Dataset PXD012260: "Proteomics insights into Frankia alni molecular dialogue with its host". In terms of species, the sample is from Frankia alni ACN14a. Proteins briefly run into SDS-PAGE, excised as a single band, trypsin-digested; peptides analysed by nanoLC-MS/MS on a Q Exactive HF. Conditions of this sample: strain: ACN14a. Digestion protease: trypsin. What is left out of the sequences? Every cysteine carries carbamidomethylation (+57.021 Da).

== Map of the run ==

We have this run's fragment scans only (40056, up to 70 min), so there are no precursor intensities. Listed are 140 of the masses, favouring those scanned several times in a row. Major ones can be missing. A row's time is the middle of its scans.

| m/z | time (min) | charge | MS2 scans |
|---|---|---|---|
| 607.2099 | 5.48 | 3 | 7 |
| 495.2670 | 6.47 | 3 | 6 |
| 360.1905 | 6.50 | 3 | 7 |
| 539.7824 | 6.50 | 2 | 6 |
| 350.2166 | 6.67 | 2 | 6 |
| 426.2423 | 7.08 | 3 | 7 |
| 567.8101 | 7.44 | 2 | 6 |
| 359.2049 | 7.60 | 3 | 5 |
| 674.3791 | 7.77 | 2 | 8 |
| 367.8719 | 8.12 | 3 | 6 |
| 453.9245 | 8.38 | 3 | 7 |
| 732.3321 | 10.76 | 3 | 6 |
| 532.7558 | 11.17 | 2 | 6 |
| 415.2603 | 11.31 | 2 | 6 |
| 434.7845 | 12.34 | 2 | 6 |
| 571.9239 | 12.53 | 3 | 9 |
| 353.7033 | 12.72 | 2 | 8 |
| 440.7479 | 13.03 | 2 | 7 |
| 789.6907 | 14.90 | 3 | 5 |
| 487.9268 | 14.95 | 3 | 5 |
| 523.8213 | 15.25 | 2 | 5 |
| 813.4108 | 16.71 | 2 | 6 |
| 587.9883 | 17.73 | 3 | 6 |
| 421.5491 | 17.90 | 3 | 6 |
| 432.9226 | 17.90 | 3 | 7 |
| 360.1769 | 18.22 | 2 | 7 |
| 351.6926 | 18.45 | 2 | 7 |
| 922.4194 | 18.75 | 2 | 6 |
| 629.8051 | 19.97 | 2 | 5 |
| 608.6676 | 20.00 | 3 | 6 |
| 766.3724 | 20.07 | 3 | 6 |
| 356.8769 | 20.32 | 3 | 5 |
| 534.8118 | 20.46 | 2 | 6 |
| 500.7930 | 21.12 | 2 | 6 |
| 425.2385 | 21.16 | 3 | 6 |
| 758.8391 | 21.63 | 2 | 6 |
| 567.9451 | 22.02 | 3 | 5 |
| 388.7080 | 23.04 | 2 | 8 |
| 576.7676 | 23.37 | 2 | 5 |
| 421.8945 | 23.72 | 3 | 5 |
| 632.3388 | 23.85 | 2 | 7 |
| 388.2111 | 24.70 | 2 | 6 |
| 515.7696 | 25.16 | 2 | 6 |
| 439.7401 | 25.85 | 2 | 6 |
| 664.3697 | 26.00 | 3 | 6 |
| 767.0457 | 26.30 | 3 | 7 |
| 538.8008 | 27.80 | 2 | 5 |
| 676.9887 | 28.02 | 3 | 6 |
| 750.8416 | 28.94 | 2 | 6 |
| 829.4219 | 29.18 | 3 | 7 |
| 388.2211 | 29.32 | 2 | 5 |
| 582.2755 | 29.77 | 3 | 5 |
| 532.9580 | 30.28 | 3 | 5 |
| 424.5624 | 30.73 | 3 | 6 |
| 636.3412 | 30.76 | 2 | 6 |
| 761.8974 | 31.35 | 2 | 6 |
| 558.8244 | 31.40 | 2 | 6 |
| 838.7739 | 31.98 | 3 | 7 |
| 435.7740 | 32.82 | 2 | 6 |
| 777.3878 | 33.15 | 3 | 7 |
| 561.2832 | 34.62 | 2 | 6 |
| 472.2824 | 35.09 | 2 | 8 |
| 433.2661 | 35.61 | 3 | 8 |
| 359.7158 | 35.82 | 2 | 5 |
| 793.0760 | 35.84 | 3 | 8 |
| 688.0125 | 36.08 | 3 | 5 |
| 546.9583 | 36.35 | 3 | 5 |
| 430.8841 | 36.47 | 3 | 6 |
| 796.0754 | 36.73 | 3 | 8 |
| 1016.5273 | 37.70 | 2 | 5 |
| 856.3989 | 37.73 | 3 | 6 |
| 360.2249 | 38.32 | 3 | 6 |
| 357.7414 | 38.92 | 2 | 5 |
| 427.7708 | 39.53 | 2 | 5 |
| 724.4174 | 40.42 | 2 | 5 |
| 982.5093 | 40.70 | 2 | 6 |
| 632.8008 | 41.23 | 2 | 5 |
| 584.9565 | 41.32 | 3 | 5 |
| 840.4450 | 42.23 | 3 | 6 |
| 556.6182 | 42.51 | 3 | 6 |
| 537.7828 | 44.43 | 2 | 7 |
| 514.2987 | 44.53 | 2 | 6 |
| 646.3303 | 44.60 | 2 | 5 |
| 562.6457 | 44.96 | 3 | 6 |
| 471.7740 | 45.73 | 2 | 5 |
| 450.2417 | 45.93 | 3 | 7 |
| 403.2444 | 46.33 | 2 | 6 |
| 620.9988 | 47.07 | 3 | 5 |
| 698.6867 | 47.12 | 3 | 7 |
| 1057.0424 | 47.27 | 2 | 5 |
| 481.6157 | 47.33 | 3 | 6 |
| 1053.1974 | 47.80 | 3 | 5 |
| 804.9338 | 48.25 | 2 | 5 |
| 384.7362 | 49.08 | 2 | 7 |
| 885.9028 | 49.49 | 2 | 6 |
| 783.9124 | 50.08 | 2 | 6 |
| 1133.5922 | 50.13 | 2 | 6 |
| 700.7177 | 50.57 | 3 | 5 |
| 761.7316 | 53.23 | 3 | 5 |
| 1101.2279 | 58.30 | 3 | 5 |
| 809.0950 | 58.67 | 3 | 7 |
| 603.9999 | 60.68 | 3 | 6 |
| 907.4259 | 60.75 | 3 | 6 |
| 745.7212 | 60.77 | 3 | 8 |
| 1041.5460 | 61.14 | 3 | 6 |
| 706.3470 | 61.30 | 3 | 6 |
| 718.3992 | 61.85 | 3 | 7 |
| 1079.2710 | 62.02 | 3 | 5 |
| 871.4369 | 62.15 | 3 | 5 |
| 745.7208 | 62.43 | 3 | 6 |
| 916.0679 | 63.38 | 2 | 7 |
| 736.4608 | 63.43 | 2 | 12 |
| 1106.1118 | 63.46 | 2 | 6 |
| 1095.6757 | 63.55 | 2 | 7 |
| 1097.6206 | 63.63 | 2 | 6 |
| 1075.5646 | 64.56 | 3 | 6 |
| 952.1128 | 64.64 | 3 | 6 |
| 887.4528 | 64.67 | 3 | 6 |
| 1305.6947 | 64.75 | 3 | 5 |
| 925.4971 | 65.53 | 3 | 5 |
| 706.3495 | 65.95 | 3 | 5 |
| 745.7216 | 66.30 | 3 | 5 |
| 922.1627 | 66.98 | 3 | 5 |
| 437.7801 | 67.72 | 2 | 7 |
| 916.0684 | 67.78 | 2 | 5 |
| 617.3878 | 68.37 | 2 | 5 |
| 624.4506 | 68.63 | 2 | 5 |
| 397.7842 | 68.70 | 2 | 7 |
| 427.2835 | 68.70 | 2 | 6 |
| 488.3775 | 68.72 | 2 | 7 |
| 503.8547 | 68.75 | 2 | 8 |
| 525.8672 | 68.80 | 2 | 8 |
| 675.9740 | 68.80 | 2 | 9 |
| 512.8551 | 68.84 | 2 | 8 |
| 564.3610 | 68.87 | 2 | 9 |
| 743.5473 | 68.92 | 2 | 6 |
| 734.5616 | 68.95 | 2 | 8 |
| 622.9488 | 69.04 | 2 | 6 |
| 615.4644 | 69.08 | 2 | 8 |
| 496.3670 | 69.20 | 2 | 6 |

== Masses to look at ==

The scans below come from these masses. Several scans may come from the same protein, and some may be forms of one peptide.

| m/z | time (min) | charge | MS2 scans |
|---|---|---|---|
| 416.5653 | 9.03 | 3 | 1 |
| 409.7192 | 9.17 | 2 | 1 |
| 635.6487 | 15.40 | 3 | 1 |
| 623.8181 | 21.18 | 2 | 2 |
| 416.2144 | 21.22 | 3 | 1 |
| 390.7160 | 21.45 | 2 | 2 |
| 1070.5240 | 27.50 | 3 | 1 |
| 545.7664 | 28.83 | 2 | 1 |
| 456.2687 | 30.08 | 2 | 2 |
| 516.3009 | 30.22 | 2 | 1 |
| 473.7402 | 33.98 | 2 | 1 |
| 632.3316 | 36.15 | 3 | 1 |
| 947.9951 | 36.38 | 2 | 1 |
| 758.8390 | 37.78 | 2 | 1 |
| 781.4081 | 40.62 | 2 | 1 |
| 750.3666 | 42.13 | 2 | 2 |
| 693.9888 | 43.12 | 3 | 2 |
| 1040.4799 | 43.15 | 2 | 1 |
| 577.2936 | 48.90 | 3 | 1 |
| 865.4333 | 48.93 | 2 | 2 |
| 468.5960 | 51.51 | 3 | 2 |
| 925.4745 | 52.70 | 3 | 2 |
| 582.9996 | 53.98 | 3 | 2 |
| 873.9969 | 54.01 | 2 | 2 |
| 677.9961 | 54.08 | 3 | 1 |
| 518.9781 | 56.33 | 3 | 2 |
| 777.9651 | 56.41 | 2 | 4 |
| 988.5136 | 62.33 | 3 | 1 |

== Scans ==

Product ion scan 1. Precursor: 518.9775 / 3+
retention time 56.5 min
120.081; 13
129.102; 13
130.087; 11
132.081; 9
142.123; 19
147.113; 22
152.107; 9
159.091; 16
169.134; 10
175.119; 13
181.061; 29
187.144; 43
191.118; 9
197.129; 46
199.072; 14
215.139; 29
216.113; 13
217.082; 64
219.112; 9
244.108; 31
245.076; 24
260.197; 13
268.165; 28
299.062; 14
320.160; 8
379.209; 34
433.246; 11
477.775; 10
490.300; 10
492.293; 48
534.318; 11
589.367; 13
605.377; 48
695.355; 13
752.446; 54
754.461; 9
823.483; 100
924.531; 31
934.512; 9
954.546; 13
Peptide: GTSLQGLPVIVLTTR 0.60
What each peak is:
- 175.119: y1+
- 490.300: y4+
- 589.367: y5+

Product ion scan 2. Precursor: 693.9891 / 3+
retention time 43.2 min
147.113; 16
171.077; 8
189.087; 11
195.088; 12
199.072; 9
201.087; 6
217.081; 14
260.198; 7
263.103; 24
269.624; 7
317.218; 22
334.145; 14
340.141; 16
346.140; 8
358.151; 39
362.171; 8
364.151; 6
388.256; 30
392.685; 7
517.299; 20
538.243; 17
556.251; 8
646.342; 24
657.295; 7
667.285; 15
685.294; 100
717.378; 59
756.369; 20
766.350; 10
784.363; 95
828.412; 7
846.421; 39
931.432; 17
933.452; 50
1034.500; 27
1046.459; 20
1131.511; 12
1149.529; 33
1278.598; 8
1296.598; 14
Peptide: HGYPTEVFDTSEAEEAGLK 0.99
What each peak is:
- 147.113: y1+
- 171.077: internal-TS-H2O
- 189.087: internal-TS
- 195.088: b2+
- 199.072: internal-DT-H2O
- 201.087: internal-EA
- 217.081: internal-DT
- 260.198: y2+
- 263.103: internal-FD
- 269.624: b5-H2O++
- 317.218: y3+
- 334.145: b6-H2O++
- 340.141: b3-H2O+
- 346.140: internal-FDT-H2O
- 358.151: b3+
- 362.171: internal-YPT
- 364.151: internal-FDT
- 388.256: y4+
- 392.685: b7++
- 517.299: y5+
- 538.243: b5-H2O+
- 556.251: b5+
- 646.342: y6+
- 657.295: a6+
- 667.285: b6-H2O+
- 685.294: b6+
- 717.378: y7+
- 756.369: a7+
- 766.350: b7-H2O+
- 784.363: b7+
- 828.412: y8-H2O+
- 846.421: y8+
- 931.432: b8+
- 933.452: y9+
- 1034.500: y10+
- 1046.459: b9+
- 1131.511: y11-H2O+
- 1149.529: y11+
- 1296.598: y12+

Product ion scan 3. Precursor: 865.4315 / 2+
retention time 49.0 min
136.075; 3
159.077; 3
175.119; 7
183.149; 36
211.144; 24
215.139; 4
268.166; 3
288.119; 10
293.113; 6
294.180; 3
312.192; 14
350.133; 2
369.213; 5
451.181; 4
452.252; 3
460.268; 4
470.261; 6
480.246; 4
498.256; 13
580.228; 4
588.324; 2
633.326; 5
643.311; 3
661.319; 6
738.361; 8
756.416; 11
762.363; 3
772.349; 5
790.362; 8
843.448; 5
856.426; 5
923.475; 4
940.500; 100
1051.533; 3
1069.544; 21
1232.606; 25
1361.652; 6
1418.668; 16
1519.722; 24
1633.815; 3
Peptide: PLTGEYEPSPAQWVR 0.99
What each peak is:
- 136.075: immonium Y
- 159.077: internal-TG
- 175.119: y1+
- 183.149: a2+
- 211.144: b2+
- 215.139: internal-LT
- 288.119: internal-TGE
- 293.113: internal-EY
- 294.180: b3-H2O+
- 312.192: b3+
- 350.133: internal-GEY
- 369.213: b4+
- 451.181: internal-TGEY
- 460.268: y3+
- 470.261: a5+
- 480.246: b5-H2O+
- 498.256: b5+
- 588.324: y4+
- 633.326: a6+
- 643.311: b6-H2O+
- 661.319: b6+
- 756.416: y6+
- 762.363: a7+
- 772.349: b7-H2O+
- 790.362: b7+
- 843.448: y7+
- 856.426: p-H2O++
- 923.475: y8-NH3+
- 940.500: y8+
- 1051.533: y9-H2O+
- 1069.544: y9+
- 1232.606: y10+
- 1361.652: y11+
- 1418.668: y12+
- 1519.722: y13+

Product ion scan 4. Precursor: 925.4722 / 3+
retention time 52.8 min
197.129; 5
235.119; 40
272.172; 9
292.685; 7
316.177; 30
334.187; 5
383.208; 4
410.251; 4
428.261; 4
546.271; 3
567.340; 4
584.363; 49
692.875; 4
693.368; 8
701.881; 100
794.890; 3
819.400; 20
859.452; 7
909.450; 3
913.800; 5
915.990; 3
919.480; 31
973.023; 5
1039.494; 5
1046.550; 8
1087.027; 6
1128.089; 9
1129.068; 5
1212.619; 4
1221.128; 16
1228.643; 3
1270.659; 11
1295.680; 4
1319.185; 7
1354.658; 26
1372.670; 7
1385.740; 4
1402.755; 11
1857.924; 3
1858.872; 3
Peptide: HPVWYFNILSDPHVELQDGPVRR 0.90
What each peak is:
- 197.129: internal-PV
- 235.119: b2+
- 292.685: y5++
- 316.177: b3-H2O+
- 334.187: b3+
- 383.208: internal-PVW
- 410.251: internal-GPVR
- 546.271: internal-PVWY
- 567.340: y5-NH3+
- 584.363: y5+
- 692.875: y12-H2O++
- 693.368: y12-NH3++
- 701.881: y12++
- 794.890: b13-H2O++
- 859.452: y15++
- 915.990: y16++
- 919.480: p-H2O+++
- 973.023: y17++
- 1046.550: y18++
- 1087.027: b18-H2O++
- 1128.089: y19++
- 1212.619: y20-NH3++
- 1221.128: y20++
- 1270.659: y21++
- 1319.185: y22++
- 1354.658: b11-H2O+
- 1372.670: b11+
- 1385.740: y12-NH3+
- 1402.755: y12+

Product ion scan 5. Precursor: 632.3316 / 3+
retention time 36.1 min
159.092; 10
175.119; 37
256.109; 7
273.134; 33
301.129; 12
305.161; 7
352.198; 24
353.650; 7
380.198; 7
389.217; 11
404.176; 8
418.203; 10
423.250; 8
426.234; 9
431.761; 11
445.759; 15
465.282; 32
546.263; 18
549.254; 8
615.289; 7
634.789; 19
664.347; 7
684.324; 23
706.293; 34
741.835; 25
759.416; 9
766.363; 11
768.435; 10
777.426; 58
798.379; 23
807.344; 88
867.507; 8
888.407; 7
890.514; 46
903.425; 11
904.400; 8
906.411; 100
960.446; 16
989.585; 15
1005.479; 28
Peptide: ITHLPTNIVVTCQNER 0.99
What each peak is:
- 175.119: y1+
- 352.198: b3+
- 353.650: y5++
- 389.217: b7++
- 404.176: y6++
- 418.203: y3+
- 426.234: internal-LPTN
- 445.759: b8++
- 465.282: b4+
- 546.263: y4+
- 706.293: y5+
- 759.416: b7-H2O+
- 777.426: b7+
- 807.344: y6+
- 888.407: y7-H2O+
- 890.514: b8+
- 906.411: y7+
- 989.585: b9+
- 1005.479: y8+

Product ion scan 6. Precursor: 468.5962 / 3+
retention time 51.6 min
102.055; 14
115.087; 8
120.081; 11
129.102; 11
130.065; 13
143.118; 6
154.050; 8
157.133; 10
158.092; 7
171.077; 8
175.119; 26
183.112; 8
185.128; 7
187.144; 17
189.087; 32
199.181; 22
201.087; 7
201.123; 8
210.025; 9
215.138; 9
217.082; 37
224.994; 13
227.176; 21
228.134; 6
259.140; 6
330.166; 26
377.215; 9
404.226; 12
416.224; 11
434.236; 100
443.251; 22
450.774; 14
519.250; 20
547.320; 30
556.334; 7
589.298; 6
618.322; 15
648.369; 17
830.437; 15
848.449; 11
Peptide: no confident match

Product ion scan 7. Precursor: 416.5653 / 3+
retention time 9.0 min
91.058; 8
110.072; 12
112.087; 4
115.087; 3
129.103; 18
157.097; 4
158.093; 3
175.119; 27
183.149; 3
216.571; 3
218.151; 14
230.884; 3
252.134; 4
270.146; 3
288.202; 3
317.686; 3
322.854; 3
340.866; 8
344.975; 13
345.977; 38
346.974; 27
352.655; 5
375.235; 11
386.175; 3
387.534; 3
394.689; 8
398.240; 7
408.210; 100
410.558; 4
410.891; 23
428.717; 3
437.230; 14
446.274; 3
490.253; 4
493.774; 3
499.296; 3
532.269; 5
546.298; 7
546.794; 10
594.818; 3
Peptide: RLSSTRGDISR 0.85
What each peak is:
- 112.087: immonium R-NH3
- 158.093: y1-NH3+
- 175.119: y1+
- 375.235: y3+
- 410.558: p-H2O+++
- 410.891: p-NH3+++
- 428.717: b8-NH3++
- 437.230: b8++
- 493.774: b9++
- 546.298: y10++

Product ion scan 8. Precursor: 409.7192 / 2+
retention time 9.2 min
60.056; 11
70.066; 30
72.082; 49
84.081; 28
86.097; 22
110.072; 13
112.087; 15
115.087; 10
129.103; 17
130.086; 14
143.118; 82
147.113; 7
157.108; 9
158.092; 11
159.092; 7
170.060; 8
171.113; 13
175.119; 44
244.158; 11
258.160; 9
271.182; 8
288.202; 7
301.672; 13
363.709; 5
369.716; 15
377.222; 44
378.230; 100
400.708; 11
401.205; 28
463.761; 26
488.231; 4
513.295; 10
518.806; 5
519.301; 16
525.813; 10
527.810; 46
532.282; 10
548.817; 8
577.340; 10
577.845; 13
Peptide: RMAEVGR 0.90
What each peak is:
- 72.082: immonium V
- 112.087: immonium R-NH3
- 157.108: y1-H2O+
- 158.092: y1-NH3+
- 175.119: y1+
- 400.708: p-H2O++
- 401.205: p-NH3++
- 488.231: b4+

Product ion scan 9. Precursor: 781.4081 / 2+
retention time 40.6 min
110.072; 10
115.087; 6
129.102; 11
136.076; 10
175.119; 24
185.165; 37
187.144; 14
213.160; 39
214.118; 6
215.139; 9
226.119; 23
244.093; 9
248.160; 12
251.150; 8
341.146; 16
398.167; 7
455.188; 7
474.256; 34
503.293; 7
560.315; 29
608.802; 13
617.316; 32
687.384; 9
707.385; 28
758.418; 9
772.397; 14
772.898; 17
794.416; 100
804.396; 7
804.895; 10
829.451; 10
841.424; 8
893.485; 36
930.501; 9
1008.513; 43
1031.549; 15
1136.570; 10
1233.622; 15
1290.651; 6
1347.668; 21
Peptide: ITGGPQDVSFGSQIR 0.90
What each peak is:
- 175.119: y1+
- 187.144: a2+
- 215.139: b2+
- 226.119: internal-PQ
- 244.093: internal-QD
- 341.146: internal-PQD
- 398.167: internal-GPQD
- 503.293: y4+
- 560.315: y5+
- 608.802: y11-NH3++
- 617.316: y11++
- 707.385: y6+
- 772.397: p-H2O++
- 772.898: p-H2O++ isotope
- 794.416: y7+
- 893.485: y8+
- 1008.513: y9+
- 1136.570: y10+
- 1233.622: y11+
- 1290.651: y12+
- 1347.668: y13+

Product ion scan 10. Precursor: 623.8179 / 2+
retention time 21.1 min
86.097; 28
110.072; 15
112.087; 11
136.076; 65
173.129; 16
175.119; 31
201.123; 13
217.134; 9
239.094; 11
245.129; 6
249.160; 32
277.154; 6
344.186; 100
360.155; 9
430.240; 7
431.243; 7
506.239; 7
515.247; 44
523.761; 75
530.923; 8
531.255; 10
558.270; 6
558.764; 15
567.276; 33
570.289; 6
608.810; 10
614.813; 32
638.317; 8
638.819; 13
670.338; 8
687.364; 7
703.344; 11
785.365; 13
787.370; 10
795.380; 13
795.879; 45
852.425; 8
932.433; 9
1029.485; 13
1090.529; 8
Peptide: ISPFDNQNRR 0.90
What each peak is:
- 86.097: immonium L/I
- 112.087: immonium R-NH3
- 173.129: a2+
- 175.119: y1+
- 201.123: b2+
- 217.134: internal-PF-CO
- 245.129: internal-PF
- 344.186: y5++
- 360.155: internal-PFD
- 515.247: y8-NH3++
- 523.761: y8++
- 558.270: y9-H2O++
- 558.764: y9-NH3++
- 567.276: y9++
- 614.813: p-H2O++
- 670.338: y5-NH3+
- 687.364: y5+
- 785.365: y6-NH3+
- 932.433: y7-NH3+
- 1029.485: y8-NH3+

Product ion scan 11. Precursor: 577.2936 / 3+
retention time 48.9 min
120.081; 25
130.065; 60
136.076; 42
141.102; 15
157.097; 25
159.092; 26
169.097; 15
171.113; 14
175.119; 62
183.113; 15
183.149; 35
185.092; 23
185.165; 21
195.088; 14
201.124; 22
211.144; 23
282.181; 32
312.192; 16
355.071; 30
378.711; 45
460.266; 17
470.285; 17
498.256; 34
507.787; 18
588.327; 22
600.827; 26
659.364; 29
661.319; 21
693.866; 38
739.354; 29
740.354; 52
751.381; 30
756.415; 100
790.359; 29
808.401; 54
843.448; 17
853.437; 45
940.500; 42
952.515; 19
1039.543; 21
Same neutral mass as scan 3, at another charge and at about the same time. Shared peaks include scan 3's b6+, b7+, y1+, y3+, y4+, y6+, y7+ and y8+.
Peptide: PLTGEYEPSPAQWVR 0.90
What each peak is:
- 136.076: immonium Y
- 141.102: internal-PA-CO
- 157.097: internal-PS-CO
- 159.092: immonium W
- 169.097: internal-PA
- 175.119: y1+
- 183.149: a2+
- 185.092: internal-PS
- 211.144: b2+
- 312.192: b3+
- 378.711: y6++
- 460.266: y3+
- 498.256: b5+
- 588.327: y4+
- 659.364: y5+
- 661.319: b6+
- 756.415: y6+
- 790.359: b7+
- 843.448: y7+
- 940.500: y8+

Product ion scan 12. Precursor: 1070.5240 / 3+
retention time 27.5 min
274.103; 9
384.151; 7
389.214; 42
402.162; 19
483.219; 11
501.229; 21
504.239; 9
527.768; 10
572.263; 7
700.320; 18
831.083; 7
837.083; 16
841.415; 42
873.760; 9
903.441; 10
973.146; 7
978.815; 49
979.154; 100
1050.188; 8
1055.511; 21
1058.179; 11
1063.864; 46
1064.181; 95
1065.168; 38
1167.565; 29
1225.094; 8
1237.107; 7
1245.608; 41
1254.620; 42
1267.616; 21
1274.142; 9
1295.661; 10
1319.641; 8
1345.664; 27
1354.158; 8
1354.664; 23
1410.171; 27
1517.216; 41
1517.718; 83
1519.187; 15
Peptide: no reliable match

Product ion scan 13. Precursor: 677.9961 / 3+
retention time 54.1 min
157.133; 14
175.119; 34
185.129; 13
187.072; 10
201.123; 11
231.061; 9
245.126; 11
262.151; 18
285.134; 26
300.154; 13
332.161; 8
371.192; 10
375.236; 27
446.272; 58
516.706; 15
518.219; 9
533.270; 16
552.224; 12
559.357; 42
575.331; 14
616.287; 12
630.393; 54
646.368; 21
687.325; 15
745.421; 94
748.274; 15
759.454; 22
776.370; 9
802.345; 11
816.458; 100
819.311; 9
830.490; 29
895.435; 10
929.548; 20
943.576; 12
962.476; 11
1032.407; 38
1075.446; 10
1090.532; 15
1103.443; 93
Peptide: FHPYAADDDALADALALSR 0.99
What each peak is:
- 157.133: internal-AL-CO
- 175.119: y1+
- 185.129: internal-AL
- 187.072: internal-AD
- 201.123: internal-LS
- 231.061: internal-DD
- 245.126: y2-NH3+
- 262.151: y2+
- 285.134: b2+
- 300.154: internal-DAL
- 332.161: internal-PYA
- 371.192: internal-DALA
- 375.236: y3+
- 446.272: y4+
- 516.706: b9++
- 552.224: b10++
- 559.357: y5+
- 616.287: b5+
- 630.393: y6+
- 687.325: b6+
- 745.421: y7+
- 802.345: b7+
- 816.458: y8+
- 929.548: y9+
- 1032.407: b9+
- 1075.446: a10+
- 1103.443: b10+

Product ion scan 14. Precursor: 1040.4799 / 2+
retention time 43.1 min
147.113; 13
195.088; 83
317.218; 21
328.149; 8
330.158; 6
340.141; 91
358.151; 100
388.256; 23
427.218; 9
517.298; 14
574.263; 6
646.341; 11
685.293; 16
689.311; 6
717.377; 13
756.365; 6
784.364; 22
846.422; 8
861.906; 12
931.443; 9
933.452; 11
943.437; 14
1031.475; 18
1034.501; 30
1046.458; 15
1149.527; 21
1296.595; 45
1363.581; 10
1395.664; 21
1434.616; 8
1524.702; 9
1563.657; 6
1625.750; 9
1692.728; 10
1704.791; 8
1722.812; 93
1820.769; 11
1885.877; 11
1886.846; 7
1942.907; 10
The same neutral mass as scan 2, in a different charge state and at about the same time. The peaks in common include that scan's y5+, y6+, y7+, y8+, y9+, y10+, y11+ and y12+.
Peptide: HGYPTEVFDTSEAEEAGLK 0.99
What each peak is:
- 147.113: y1+
- 195.088: b2+
- 317.218: y3+
- 328.149: internal-PTE
- 330.158: a3+
- 340.141: b3-H2O+
- 358.151: b3+
- 388.256: y4+
- 427.218: internal-PTEV
- 517.298: y5+
- 574.263: b10++
- 646.341: y6+
- 685.293: b6+
- 689.311: internal-PTEVFD
- 717.377: y7+
- 756.365: a7+
- 784.364: b7+
- 846.422: y8+
- 861.906: y16++
- 933.452: y9+
- 943.437: y17++
- 1031.475: p-H2O++
- 1034.501: y10+
- 1046.458: b9+
- 1149.527: y11+
- 1296.595: y12+
- 1363.581: b12+
- 1395.664: y13+
- 1434.616: b13+
- 1524.702: y14+
- 1563.657: b14+
- 1625.750: y15+
- 1704.791: y16-H2O+
- 1722.812: y16+
- 1820.769: b17+
- 1885.877: y17+
- 1942.907: y18+

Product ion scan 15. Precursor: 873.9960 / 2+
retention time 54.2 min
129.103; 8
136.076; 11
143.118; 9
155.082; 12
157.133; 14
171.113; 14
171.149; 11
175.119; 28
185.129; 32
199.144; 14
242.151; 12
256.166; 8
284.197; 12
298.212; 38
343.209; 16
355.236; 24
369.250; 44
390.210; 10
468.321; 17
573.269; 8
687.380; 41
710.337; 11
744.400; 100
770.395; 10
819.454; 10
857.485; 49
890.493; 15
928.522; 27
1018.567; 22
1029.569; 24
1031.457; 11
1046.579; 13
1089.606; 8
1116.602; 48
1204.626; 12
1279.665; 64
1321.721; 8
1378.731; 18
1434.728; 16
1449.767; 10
Peptide: AIIAVYSTALGPSLGGTR 0.90
What each peak is:
- 136.076: immonium Y
- 143.118: internal-AV-CO
- 155.082: internal-GP
- 157.133: a2+
- 171.113: internal-AV
- 175.119: y1+
- 185.129: b2+
- 242.151: internal-ALG
- 284.197: internal-IAV
- 298.212: b3+
- 369.250: b4+
- 390.210: y4+
- 468.321: b5+
- 687.380: y7+
- 744.400: y8+
- 819.454: b8+
- 857.485: y9+
- 890.493: b9+
- 928.522: y10+
- 1029.569: y11+
- 1116.602: y12+
- 1279.665: y13+
- 1378.731: y14+
- 1449.767: y15+

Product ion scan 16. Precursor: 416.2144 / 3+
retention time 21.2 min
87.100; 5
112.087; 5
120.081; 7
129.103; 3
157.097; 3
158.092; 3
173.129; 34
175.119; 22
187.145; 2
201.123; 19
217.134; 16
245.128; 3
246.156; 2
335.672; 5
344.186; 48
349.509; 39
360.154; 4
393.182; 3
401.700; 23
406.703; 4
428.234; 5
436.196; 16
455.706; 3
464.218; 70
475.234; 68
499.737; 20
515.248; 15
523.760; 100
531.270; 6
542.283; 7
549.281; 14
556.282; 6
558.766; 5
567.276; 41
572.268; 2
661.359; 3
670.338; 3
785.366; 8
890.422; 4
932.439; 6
The same neutral mass as scan 10, in a different charge state and at about the same time. The peaks in common include scan 10's b2+, y1+, y5++, y8++ and y9++.
Peptide: ISPFDNQNRR 0.99
What each peak is:
- 112.087: immonium R-NH3
- 120.081: immonium F
- 158.092: y1-NH3+
- 173.129: a2+
- 175.119: y1+
- 201.123: b2+
- 217.134: internal-PF-CO
- 245.128: internal-PF
- 335.672: y5-NH3++
- 344.186: y5++
- 349.509: y8+++
- 360.154: internal-PFD
- 393.182: y6-NH3++
- 401.700: y6++
- 428.234: y3-NH3+
- 475.234: y7++
- 515.248: y8-NH3++
- 523.760: y8++
- 558.766: y9-NH3++
- 567.276: y9++
- 670.338: y5-NH3+
- 785.366: y6-NH3+
- 932.439: y7-NH3+

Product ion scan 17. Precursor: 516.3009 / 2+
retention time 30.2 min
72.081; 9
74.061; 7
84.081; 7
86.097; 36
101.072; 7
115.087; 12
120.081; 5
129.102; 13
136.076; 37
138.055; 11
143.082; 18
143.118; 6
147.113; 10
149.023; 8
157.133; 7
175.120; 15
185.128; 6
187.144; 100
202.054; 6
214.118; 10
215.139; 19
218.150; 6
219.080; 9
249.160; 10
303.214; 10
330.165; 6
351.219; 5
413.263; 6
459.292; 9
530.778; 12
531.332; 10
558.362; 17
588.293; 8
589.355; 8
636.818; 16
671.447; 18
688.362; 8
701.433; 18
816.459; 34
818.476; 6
Peptide: AAAM(+15.99)IVLQAK 0.99
What each peak is:
- 72.081: immonium V
- 84.081: immonium K-NH3
- 86.097: immonium L/I
- 101.072: immonium Q
- 115.087: a2+
- 129.102: y1-H2O+
- 143.082: b2+
- 147.113: y1+
- 214.118: b3+
- 218.150: y2+
- 459.292: y4+
- 558.362: y5+
- 671.447: y6+
- 818.476: y7+

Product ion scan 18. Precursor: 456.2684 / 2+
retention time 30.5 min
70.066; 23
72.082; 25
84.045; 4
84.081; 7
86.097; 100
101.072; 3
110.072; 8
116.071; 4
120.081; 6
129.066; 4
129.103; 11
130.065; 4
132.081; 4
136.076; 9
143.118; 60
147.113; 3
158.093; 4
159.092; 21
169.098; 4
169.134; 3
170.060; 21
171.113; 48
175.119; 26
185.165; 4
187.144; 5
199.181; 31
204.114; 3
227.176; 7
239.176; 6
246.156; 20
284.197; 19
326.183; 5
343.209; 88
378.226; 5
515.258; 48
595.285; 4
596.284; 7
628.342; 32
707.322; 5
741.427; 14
Peptide: AVIIGDPAR 0.99
What each peak is:
- 70.066: immonium P
- 72.082: immonium V
- 86.097: immonium L/I
- 143.118: a2+
- 158.093: y1-NH3+
- 169.098: internal-PA
- 171.113: b2+
- 175.119: y1+
- 199.181: internal-II-CO
- 227.176: internal-II
- 246.156: y2+
- 284.197: b3+
- 326.183: y3-NH3+
- 343.209: y3+
- 515.258: y5+
- 628.342: y6+
- 741.427: y7+

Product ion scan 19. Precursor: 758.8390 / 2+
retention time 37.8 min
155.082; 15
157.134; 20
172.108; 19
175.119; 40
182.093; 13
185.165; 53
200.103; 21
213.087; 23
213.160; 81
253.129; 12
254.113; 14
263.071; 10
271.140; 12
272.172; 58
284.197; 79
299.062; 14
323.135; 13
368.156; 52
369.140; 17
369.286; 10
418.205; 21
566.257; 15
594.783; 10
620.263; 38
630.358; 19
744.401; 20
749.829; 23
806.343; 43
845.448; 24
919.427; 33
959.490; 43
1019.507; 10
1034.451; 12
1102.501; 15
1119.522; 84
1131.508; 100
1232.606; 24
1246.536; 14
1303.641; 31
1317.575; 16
Peptide: QAADPDLWSDQDR 0.99
What each peak is:
- 172.108: a2+
- 175.119: y1+
- 182.093: b2-H2O+
- 200.103: b2+
- 213.087: internal-DP
- 253.129: b3-H2O+
- 254.113: b3-NH3+
- 271.140: b3+
- 368.156: b4-H2O+
- 369.140: b4-NH3+
- 418.205: y3+
- 566.257: y9++
- 620.263: y5+
- 749.829: p-H2O++
- 806.343: y6+
- 919.427: y7+
- 1034.451: y8+
- 1131.508: y9+
- 1246.536: y10+
- 1317.575: y11+
Probably co-isolated: VLAICNTNGSTIPR (2+), giving b2+ 213.160, y2+ 272.172, b3+ 284.197, y6+ 630.358, y7+ 744.401, y8+ 845.448, y9+ 959.490, y10+ 1119.522, y11+ 1232.606, y12+ 1303.641

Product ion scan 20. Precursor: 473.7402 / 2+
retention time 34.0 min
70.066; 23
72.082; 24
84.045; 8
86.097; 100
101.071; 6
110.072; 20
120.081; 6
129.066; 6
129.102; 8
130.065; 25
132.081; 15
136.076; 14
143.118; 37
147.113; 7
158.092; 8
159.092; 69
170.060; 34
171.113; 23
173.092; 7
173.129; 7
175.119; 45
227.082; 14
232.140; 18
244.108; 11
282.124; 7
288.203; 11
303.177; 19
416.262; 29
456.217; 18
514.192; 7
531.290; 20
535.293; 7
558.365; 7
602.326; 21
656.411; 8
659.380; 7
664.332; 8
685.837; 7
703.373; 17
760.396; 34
Peptide: WGTADLAGR 0.99
What each peak is:
- 86.097: immonium L/I
- 101.071: internal-AG-CO
- 129.066: internal-AG
- 158.092: y1-NH3+
- 159.092: immonium W
- 173.092: internal-TA
- 175.119: y1+
- 232.140: y2+
- 244.108: b2+
- 303.177: y3+
- 416.262: y4+
- 531.290: y5+
- 602.326: y6+
- 703.373: y7+
- 760.396: y8+

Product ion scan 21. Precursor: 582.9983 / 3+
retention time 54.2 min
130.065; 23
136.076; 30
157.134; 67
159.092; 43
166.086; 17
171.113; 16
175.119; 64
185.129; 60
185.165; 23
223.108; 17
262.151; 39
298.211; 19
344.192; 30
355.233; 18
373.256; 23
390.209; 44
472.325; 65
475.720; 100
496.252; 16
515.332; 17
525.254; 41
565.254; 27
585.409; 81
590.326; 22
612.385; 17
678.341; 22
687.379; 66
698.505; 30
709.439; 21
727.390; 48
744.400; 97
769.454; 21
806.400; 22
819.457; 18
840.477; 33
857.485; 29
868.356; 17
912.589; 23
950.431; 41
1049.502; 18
The same neutral mass as scan 15, in a different charge state and at about the same time. Recurring here: that scan's b2+, b3+, b8+, y1+, y4+, y7+, y8+ and y9+.
Peptide: AIIAVYSTALGPSLGGTR 0.99
What each peak is:
- 136.076: immonium Y
- 157.134: a2+
- 175.119: y1+
- 185.129: b2+
- 298.211: b3+
- 344.192: y7++
- 390.209: y4+
- 590.326: y6+
- 687.379: y7+
- 744.400: y8+
- 819.457: b8+
- 857.485: y9+

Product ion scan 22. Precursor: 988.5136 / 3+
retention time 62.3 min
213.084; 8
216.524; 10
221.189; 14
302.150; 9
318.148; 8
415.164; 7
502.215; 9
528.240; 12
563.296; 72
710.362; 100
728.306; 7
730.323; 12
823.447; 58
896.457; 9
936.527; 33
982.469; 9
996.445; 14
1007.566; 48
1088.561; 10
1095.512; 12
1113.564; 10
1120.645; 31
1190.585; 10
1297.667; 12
Peptide: GEDDLSLPDAMIVGTSQILALLFPGFSR isolated at M+1 0.90
What each peak is:
- 302.150: internal-FPG
- 415.164: internal-PDAM
- 563.296: y5+
- 710.362: y6+
- 730.323: b7+
- 823.447: y7+
- 936.527: y8+
- 1007.566: y9+
- 1120.645: y10+

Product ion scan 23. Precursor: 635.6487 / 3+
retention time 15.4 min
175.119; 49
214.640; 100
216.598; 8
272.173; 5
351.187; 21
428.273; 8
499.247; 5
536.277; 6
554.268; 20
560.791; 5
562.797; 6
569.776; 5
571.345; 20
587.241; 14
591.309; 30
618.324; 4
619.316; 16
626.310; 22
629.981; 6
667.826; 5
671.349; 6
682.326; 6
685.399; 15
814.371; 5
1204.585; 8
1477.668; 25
Peptide: GGARPDQPPVGGDGTDPRR 0.90
What each peak is:
- 175.119: y1+
- 214.640: y3++
- 351.187: y6++
- 428.273: y3+
- 554.268: b6+
- 667.826: y13-NH3++
- 682.326: b7+
- 1477.668: b16+

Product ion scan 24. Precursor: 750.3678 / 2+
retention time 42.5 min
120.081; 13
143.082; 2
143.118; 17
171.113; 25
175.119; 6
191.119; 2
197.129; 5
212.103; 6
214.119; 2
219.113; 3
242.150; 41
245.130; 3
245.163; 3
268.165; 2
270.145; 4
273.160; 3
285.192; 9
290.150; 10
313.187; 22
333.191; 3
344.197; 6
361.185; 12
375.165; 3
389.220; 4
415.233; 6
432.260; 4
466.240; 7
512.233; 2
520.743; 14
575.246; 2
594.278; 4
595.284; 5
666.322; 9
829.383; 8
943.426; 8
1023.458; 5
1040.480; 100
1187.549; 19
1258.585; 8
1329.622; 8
Peptide: AVAAFPNYAEYQR 0.99
What each peak is:
- 120.081: immonium F
- 143.082: internal-AA
- 143.118: a2+
- 171.113: b2+
- 175.119: y1+
- 191.119: internal-AF-CO
- 212.103: internal-PN
- 219.113: internal-AF
- 242.150: b3+
- 245.130: internal-FP
- 285.192: a4+
- 290.150: internal-AAF
- 313.187: b4+
- 375.165: internal-PNY
- 389.220: internal-VAAF
- 466.240: y3+
- 512.233: y8-NH3++
- 520.743: y8++
- 575.246: internal-PNYAE
- 594.278: y9++
- 595.284: y4+
- 666.322: y5+
- 829.383: y6+
- 943.426: y7+
- 1023.458: y8-NH3+
- 1040.480: y8+
- 1187.549: y9+
- 1258.585: y10+
- 1329.622: y11+

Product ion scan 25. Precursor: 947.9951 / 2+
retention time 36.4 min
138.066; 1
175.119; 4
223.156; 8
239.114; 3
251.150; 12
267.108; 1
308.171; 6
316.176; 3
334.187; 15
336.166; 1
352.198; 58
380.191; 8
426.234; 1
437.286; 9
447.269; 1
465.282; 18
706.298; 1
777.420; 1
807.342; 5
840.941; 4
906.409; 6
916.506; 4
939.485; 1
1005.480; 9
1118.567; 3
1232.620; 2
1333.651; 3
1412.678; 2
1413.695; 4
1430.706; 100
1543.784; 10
Same neutral mass as scan 5, at another charge and at about the same time. Shared peaks include scan 5's b3+, b4+, b7+, y1+, y5+, y6+, y7+ and y8+.
Peptide: ITHLPTNIVVTCQNER 0.99
What each peak is:
- 175.119: y1+
- 223.156: internal-HL-CO
- 239.114: internal-TH
- 251.150: internal-HL
- 334.187: b3-H2O+
- 352.198: b3+
- 426.234: internal-LPTN
- 437.286: a4+
- 447.269: b4-H2O+
- 465.282: b4+
- 706.298: y5+
- 777.420: b7+
- 807.342: y6+
- 906.409: y7+
- 939.485: p-NH3++
- 1005.480: y8+
- 1118.567: y9+
- 1333.651: y11+
- 1413.695: y12-NH3+
- 1430.706: y12+
- 1543.784: y13+

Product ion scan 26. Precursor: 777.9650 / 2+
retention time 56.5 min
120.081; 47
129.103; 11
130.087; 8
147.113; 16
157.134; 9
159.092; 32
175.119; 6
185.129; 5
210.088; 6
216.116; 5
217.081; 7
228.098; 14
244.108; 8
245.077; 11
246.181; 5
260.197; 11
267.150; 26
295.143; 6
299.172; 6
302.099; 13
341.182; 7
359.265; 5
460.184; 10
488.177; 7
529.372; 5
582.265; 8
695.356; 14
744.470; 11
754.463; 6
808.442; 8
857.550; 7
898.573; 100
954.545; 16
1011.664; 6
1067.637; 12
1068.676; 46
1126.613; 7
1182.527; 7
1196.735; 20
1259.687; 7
Peptide: GTSLQGLPVIVLTTR 0.90
What each peak is:
- 175.119: y1+
- 228.098: b3-H2O+
- 299.172: internal-LQG
- 341.182: b4-H2O+
- 898.573: y8+
- 1011.664: y9+
- 1068.676: y10+
- 1196.735: y11+

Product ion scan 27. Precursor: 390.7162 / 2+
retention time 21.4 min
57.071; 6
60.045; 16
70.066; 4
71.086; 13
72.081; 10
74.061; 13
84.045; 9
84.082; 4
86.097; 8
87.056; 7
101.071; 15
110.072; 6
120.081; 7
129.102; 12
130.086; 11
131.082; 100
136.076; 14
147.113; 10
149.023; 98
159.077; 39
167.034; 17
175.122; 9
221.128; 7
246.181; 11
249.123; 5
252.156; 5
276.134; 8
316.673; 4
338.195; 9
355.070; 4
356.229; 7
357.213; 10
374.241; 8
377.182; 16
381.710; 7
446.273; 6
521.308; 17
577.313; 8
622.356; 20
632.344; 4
Peptide: SATFQVK 0.99
What each peak is:
- 60.045: a1+
- 72.081: immonium V
- 74.061: immonium T
- 84.045: immonium Q-NH3
- 84.082: immonium K-NH3
- 101.071: immonium Q
- 120.081: immonium F
- 129.102: y1-H2O+
- 130.086: y1-NH3+
- 131.082: a2+
- 147.113: y1+
- 159.077: b2+
- 221.128: internal-TF-CO
- 246.181: y2+
- 249.123: internal-TF
- 276.134: internal-FQ
- 338.195: y6-H2O++
- 356.229: y3-H2O+
- 357.213: y3-NH3+
- 374.241: y3+
- 377.182: internal-TFQ
- 381.710: p-H2O++
- 521.308: y4+
- 622.356: y5+

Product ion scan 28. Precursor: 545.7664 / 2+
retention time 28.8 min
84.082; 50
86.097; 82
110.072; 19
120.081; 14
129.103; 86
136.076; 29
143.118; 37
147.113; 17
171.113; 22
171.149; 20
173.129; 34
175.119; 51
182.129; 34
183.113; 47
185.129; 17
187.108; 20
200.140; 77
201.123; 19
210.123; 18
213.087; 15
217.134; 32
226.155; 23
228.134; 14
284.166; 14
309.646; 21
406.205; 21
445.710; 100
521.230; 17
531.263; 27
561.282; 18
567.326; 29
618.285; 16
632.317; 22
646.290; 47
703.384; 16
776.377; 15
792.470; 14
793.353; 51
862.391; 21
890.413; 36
Against scan 10, the neutral mass is about 156.10 Da lighter. The peaks in common include that scan's b2+ and y1+. Shifted by that mass, divided by the ion's charge: that scan's y5+ to 531.263 (y4+ here), y8++ to 445.710 (y7++ here).
Peptide: ISPFDNQNR 0.99
What each peak is:
- 86.097: immonium L/I
- 120.081: immonium F
- 173.129: a2+
- 175.119: y1+
- 183.113: b2-H2O+
- 201.123: b2+
- 445.710: y7++
- 531.263: y4+
- 646.290: y5+
- 793.353: y6+
- 890.413: y7+

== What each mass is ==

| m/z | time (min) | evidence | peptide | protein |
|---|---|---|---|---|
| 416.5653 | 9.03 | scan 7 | RLSSTRGDISR | prfB |
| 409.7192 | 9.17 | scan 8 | RMAEVGR | vdh |
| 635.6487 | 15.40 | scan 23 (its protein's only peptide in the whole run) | GGARPDQPPVGGDGTDPRR | Peptidoglycan glycosyltransferase (Q0RAR0) (rests on one peptide) |
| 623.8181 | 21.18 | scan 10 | ISPFDNQNRR | prfB |
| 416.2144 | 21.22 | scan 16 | ISPFDNQNRR | prfB |
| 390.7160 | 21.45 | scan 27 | SATFQVK | prfB |
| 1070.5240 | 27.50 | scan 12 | unassigned | - |
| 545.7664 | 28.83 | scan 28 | ISPFDNQNR | prfB |
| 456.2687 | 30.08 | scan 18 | AVIIGDPAR | vdh |
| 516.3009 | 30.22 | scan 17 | AAAM(+15.99)IVLQAK | prfB |
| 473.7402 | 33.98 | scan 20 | WGTADLAGR | vdh |
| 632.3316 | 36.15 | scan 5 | ITHLPTNIVVTCQNER | prfB |
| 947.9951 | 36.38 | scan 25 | ITHLPTNIVVTCQNER | prfB |
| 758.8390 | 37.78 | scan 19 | QAADPDLWSDQDR | prfB |
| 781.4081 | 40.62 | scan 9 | ITGGPQDVSFGSQIR | prfB |
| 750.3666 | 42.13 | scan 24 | AVAAFPNYAEYQR | Nitroreductase (Q0RQA8) |
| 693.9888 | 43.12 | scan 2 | HGYPTEVFDTSEAEEAGLK | prfB |
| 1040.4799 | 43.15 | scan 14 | HGYPTEVFDTSEAEEAGLK | prfB |
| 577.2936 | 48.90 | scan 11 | PLTGEYEPSPAQWVR | Nitroreductase (Q0RQA8) |
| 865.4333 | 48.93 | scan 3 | PLTGEYEPSPAQWVR | Nitroreductase (Q0RQA8) |
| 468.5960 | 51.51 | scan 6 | unassigned | - |
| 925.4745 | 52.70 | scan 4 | HPVWYFNILSDPHVELQDGPVRR | Nitroreductase (Q0RQA8) |
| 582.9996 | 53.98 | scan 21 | AIIAVYSTALGPSLGGTR | vdh |
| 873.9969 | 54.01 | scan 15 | AIIAVYSTALGPSLGGTR | vdh |
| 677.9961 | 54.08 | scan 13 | FHPYAADDDALADALALSR | vdh |
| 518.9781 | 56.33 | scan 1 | GTSLQGLPVIVLTTR (uncertain) | Nitroreductase (Q0RQA8), if the peptide is right |
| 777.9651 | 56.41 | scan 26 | GTSLQGLPVIVLTTR | Nitroreductase (Q0RQA8) |
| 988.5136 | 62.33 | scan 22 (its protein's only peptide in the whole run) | GEDDLSLPDAMIVGTSQILALLFPGFSR isolated at M+1 | uppP1 (rests on one peptide) |

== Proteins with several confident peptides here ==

- Scans 2, 5, 7, 9, 10, 14, 16, 17, 19, 25, 27 and 28: 9 peptides of Peptide chain release factor 2 (prfB, Q0RR11). These scans cover residues 41-53, 60-70, 156-181, 201-210, 260-275, 282-291 and 307-321 of its 369 residues.
- Scans 3, 4, 11, 24 and 26: 4 peptides of Nitroreductase (FRAAL1613, Q0RQA8). These scans cover residues 2-16, 30-44, 77-99 and 118-130 of its 146 residues. Scan 1 may belong here too.
- Scans 8, 13, 15, 18, 20 and 21: 5 peptides of Valine dehydrogenase (ValDH) (vdh, Q0RUC9). These scans cover residues 26-62, 80-88, 165-173 and 343-349 of its 356 residues.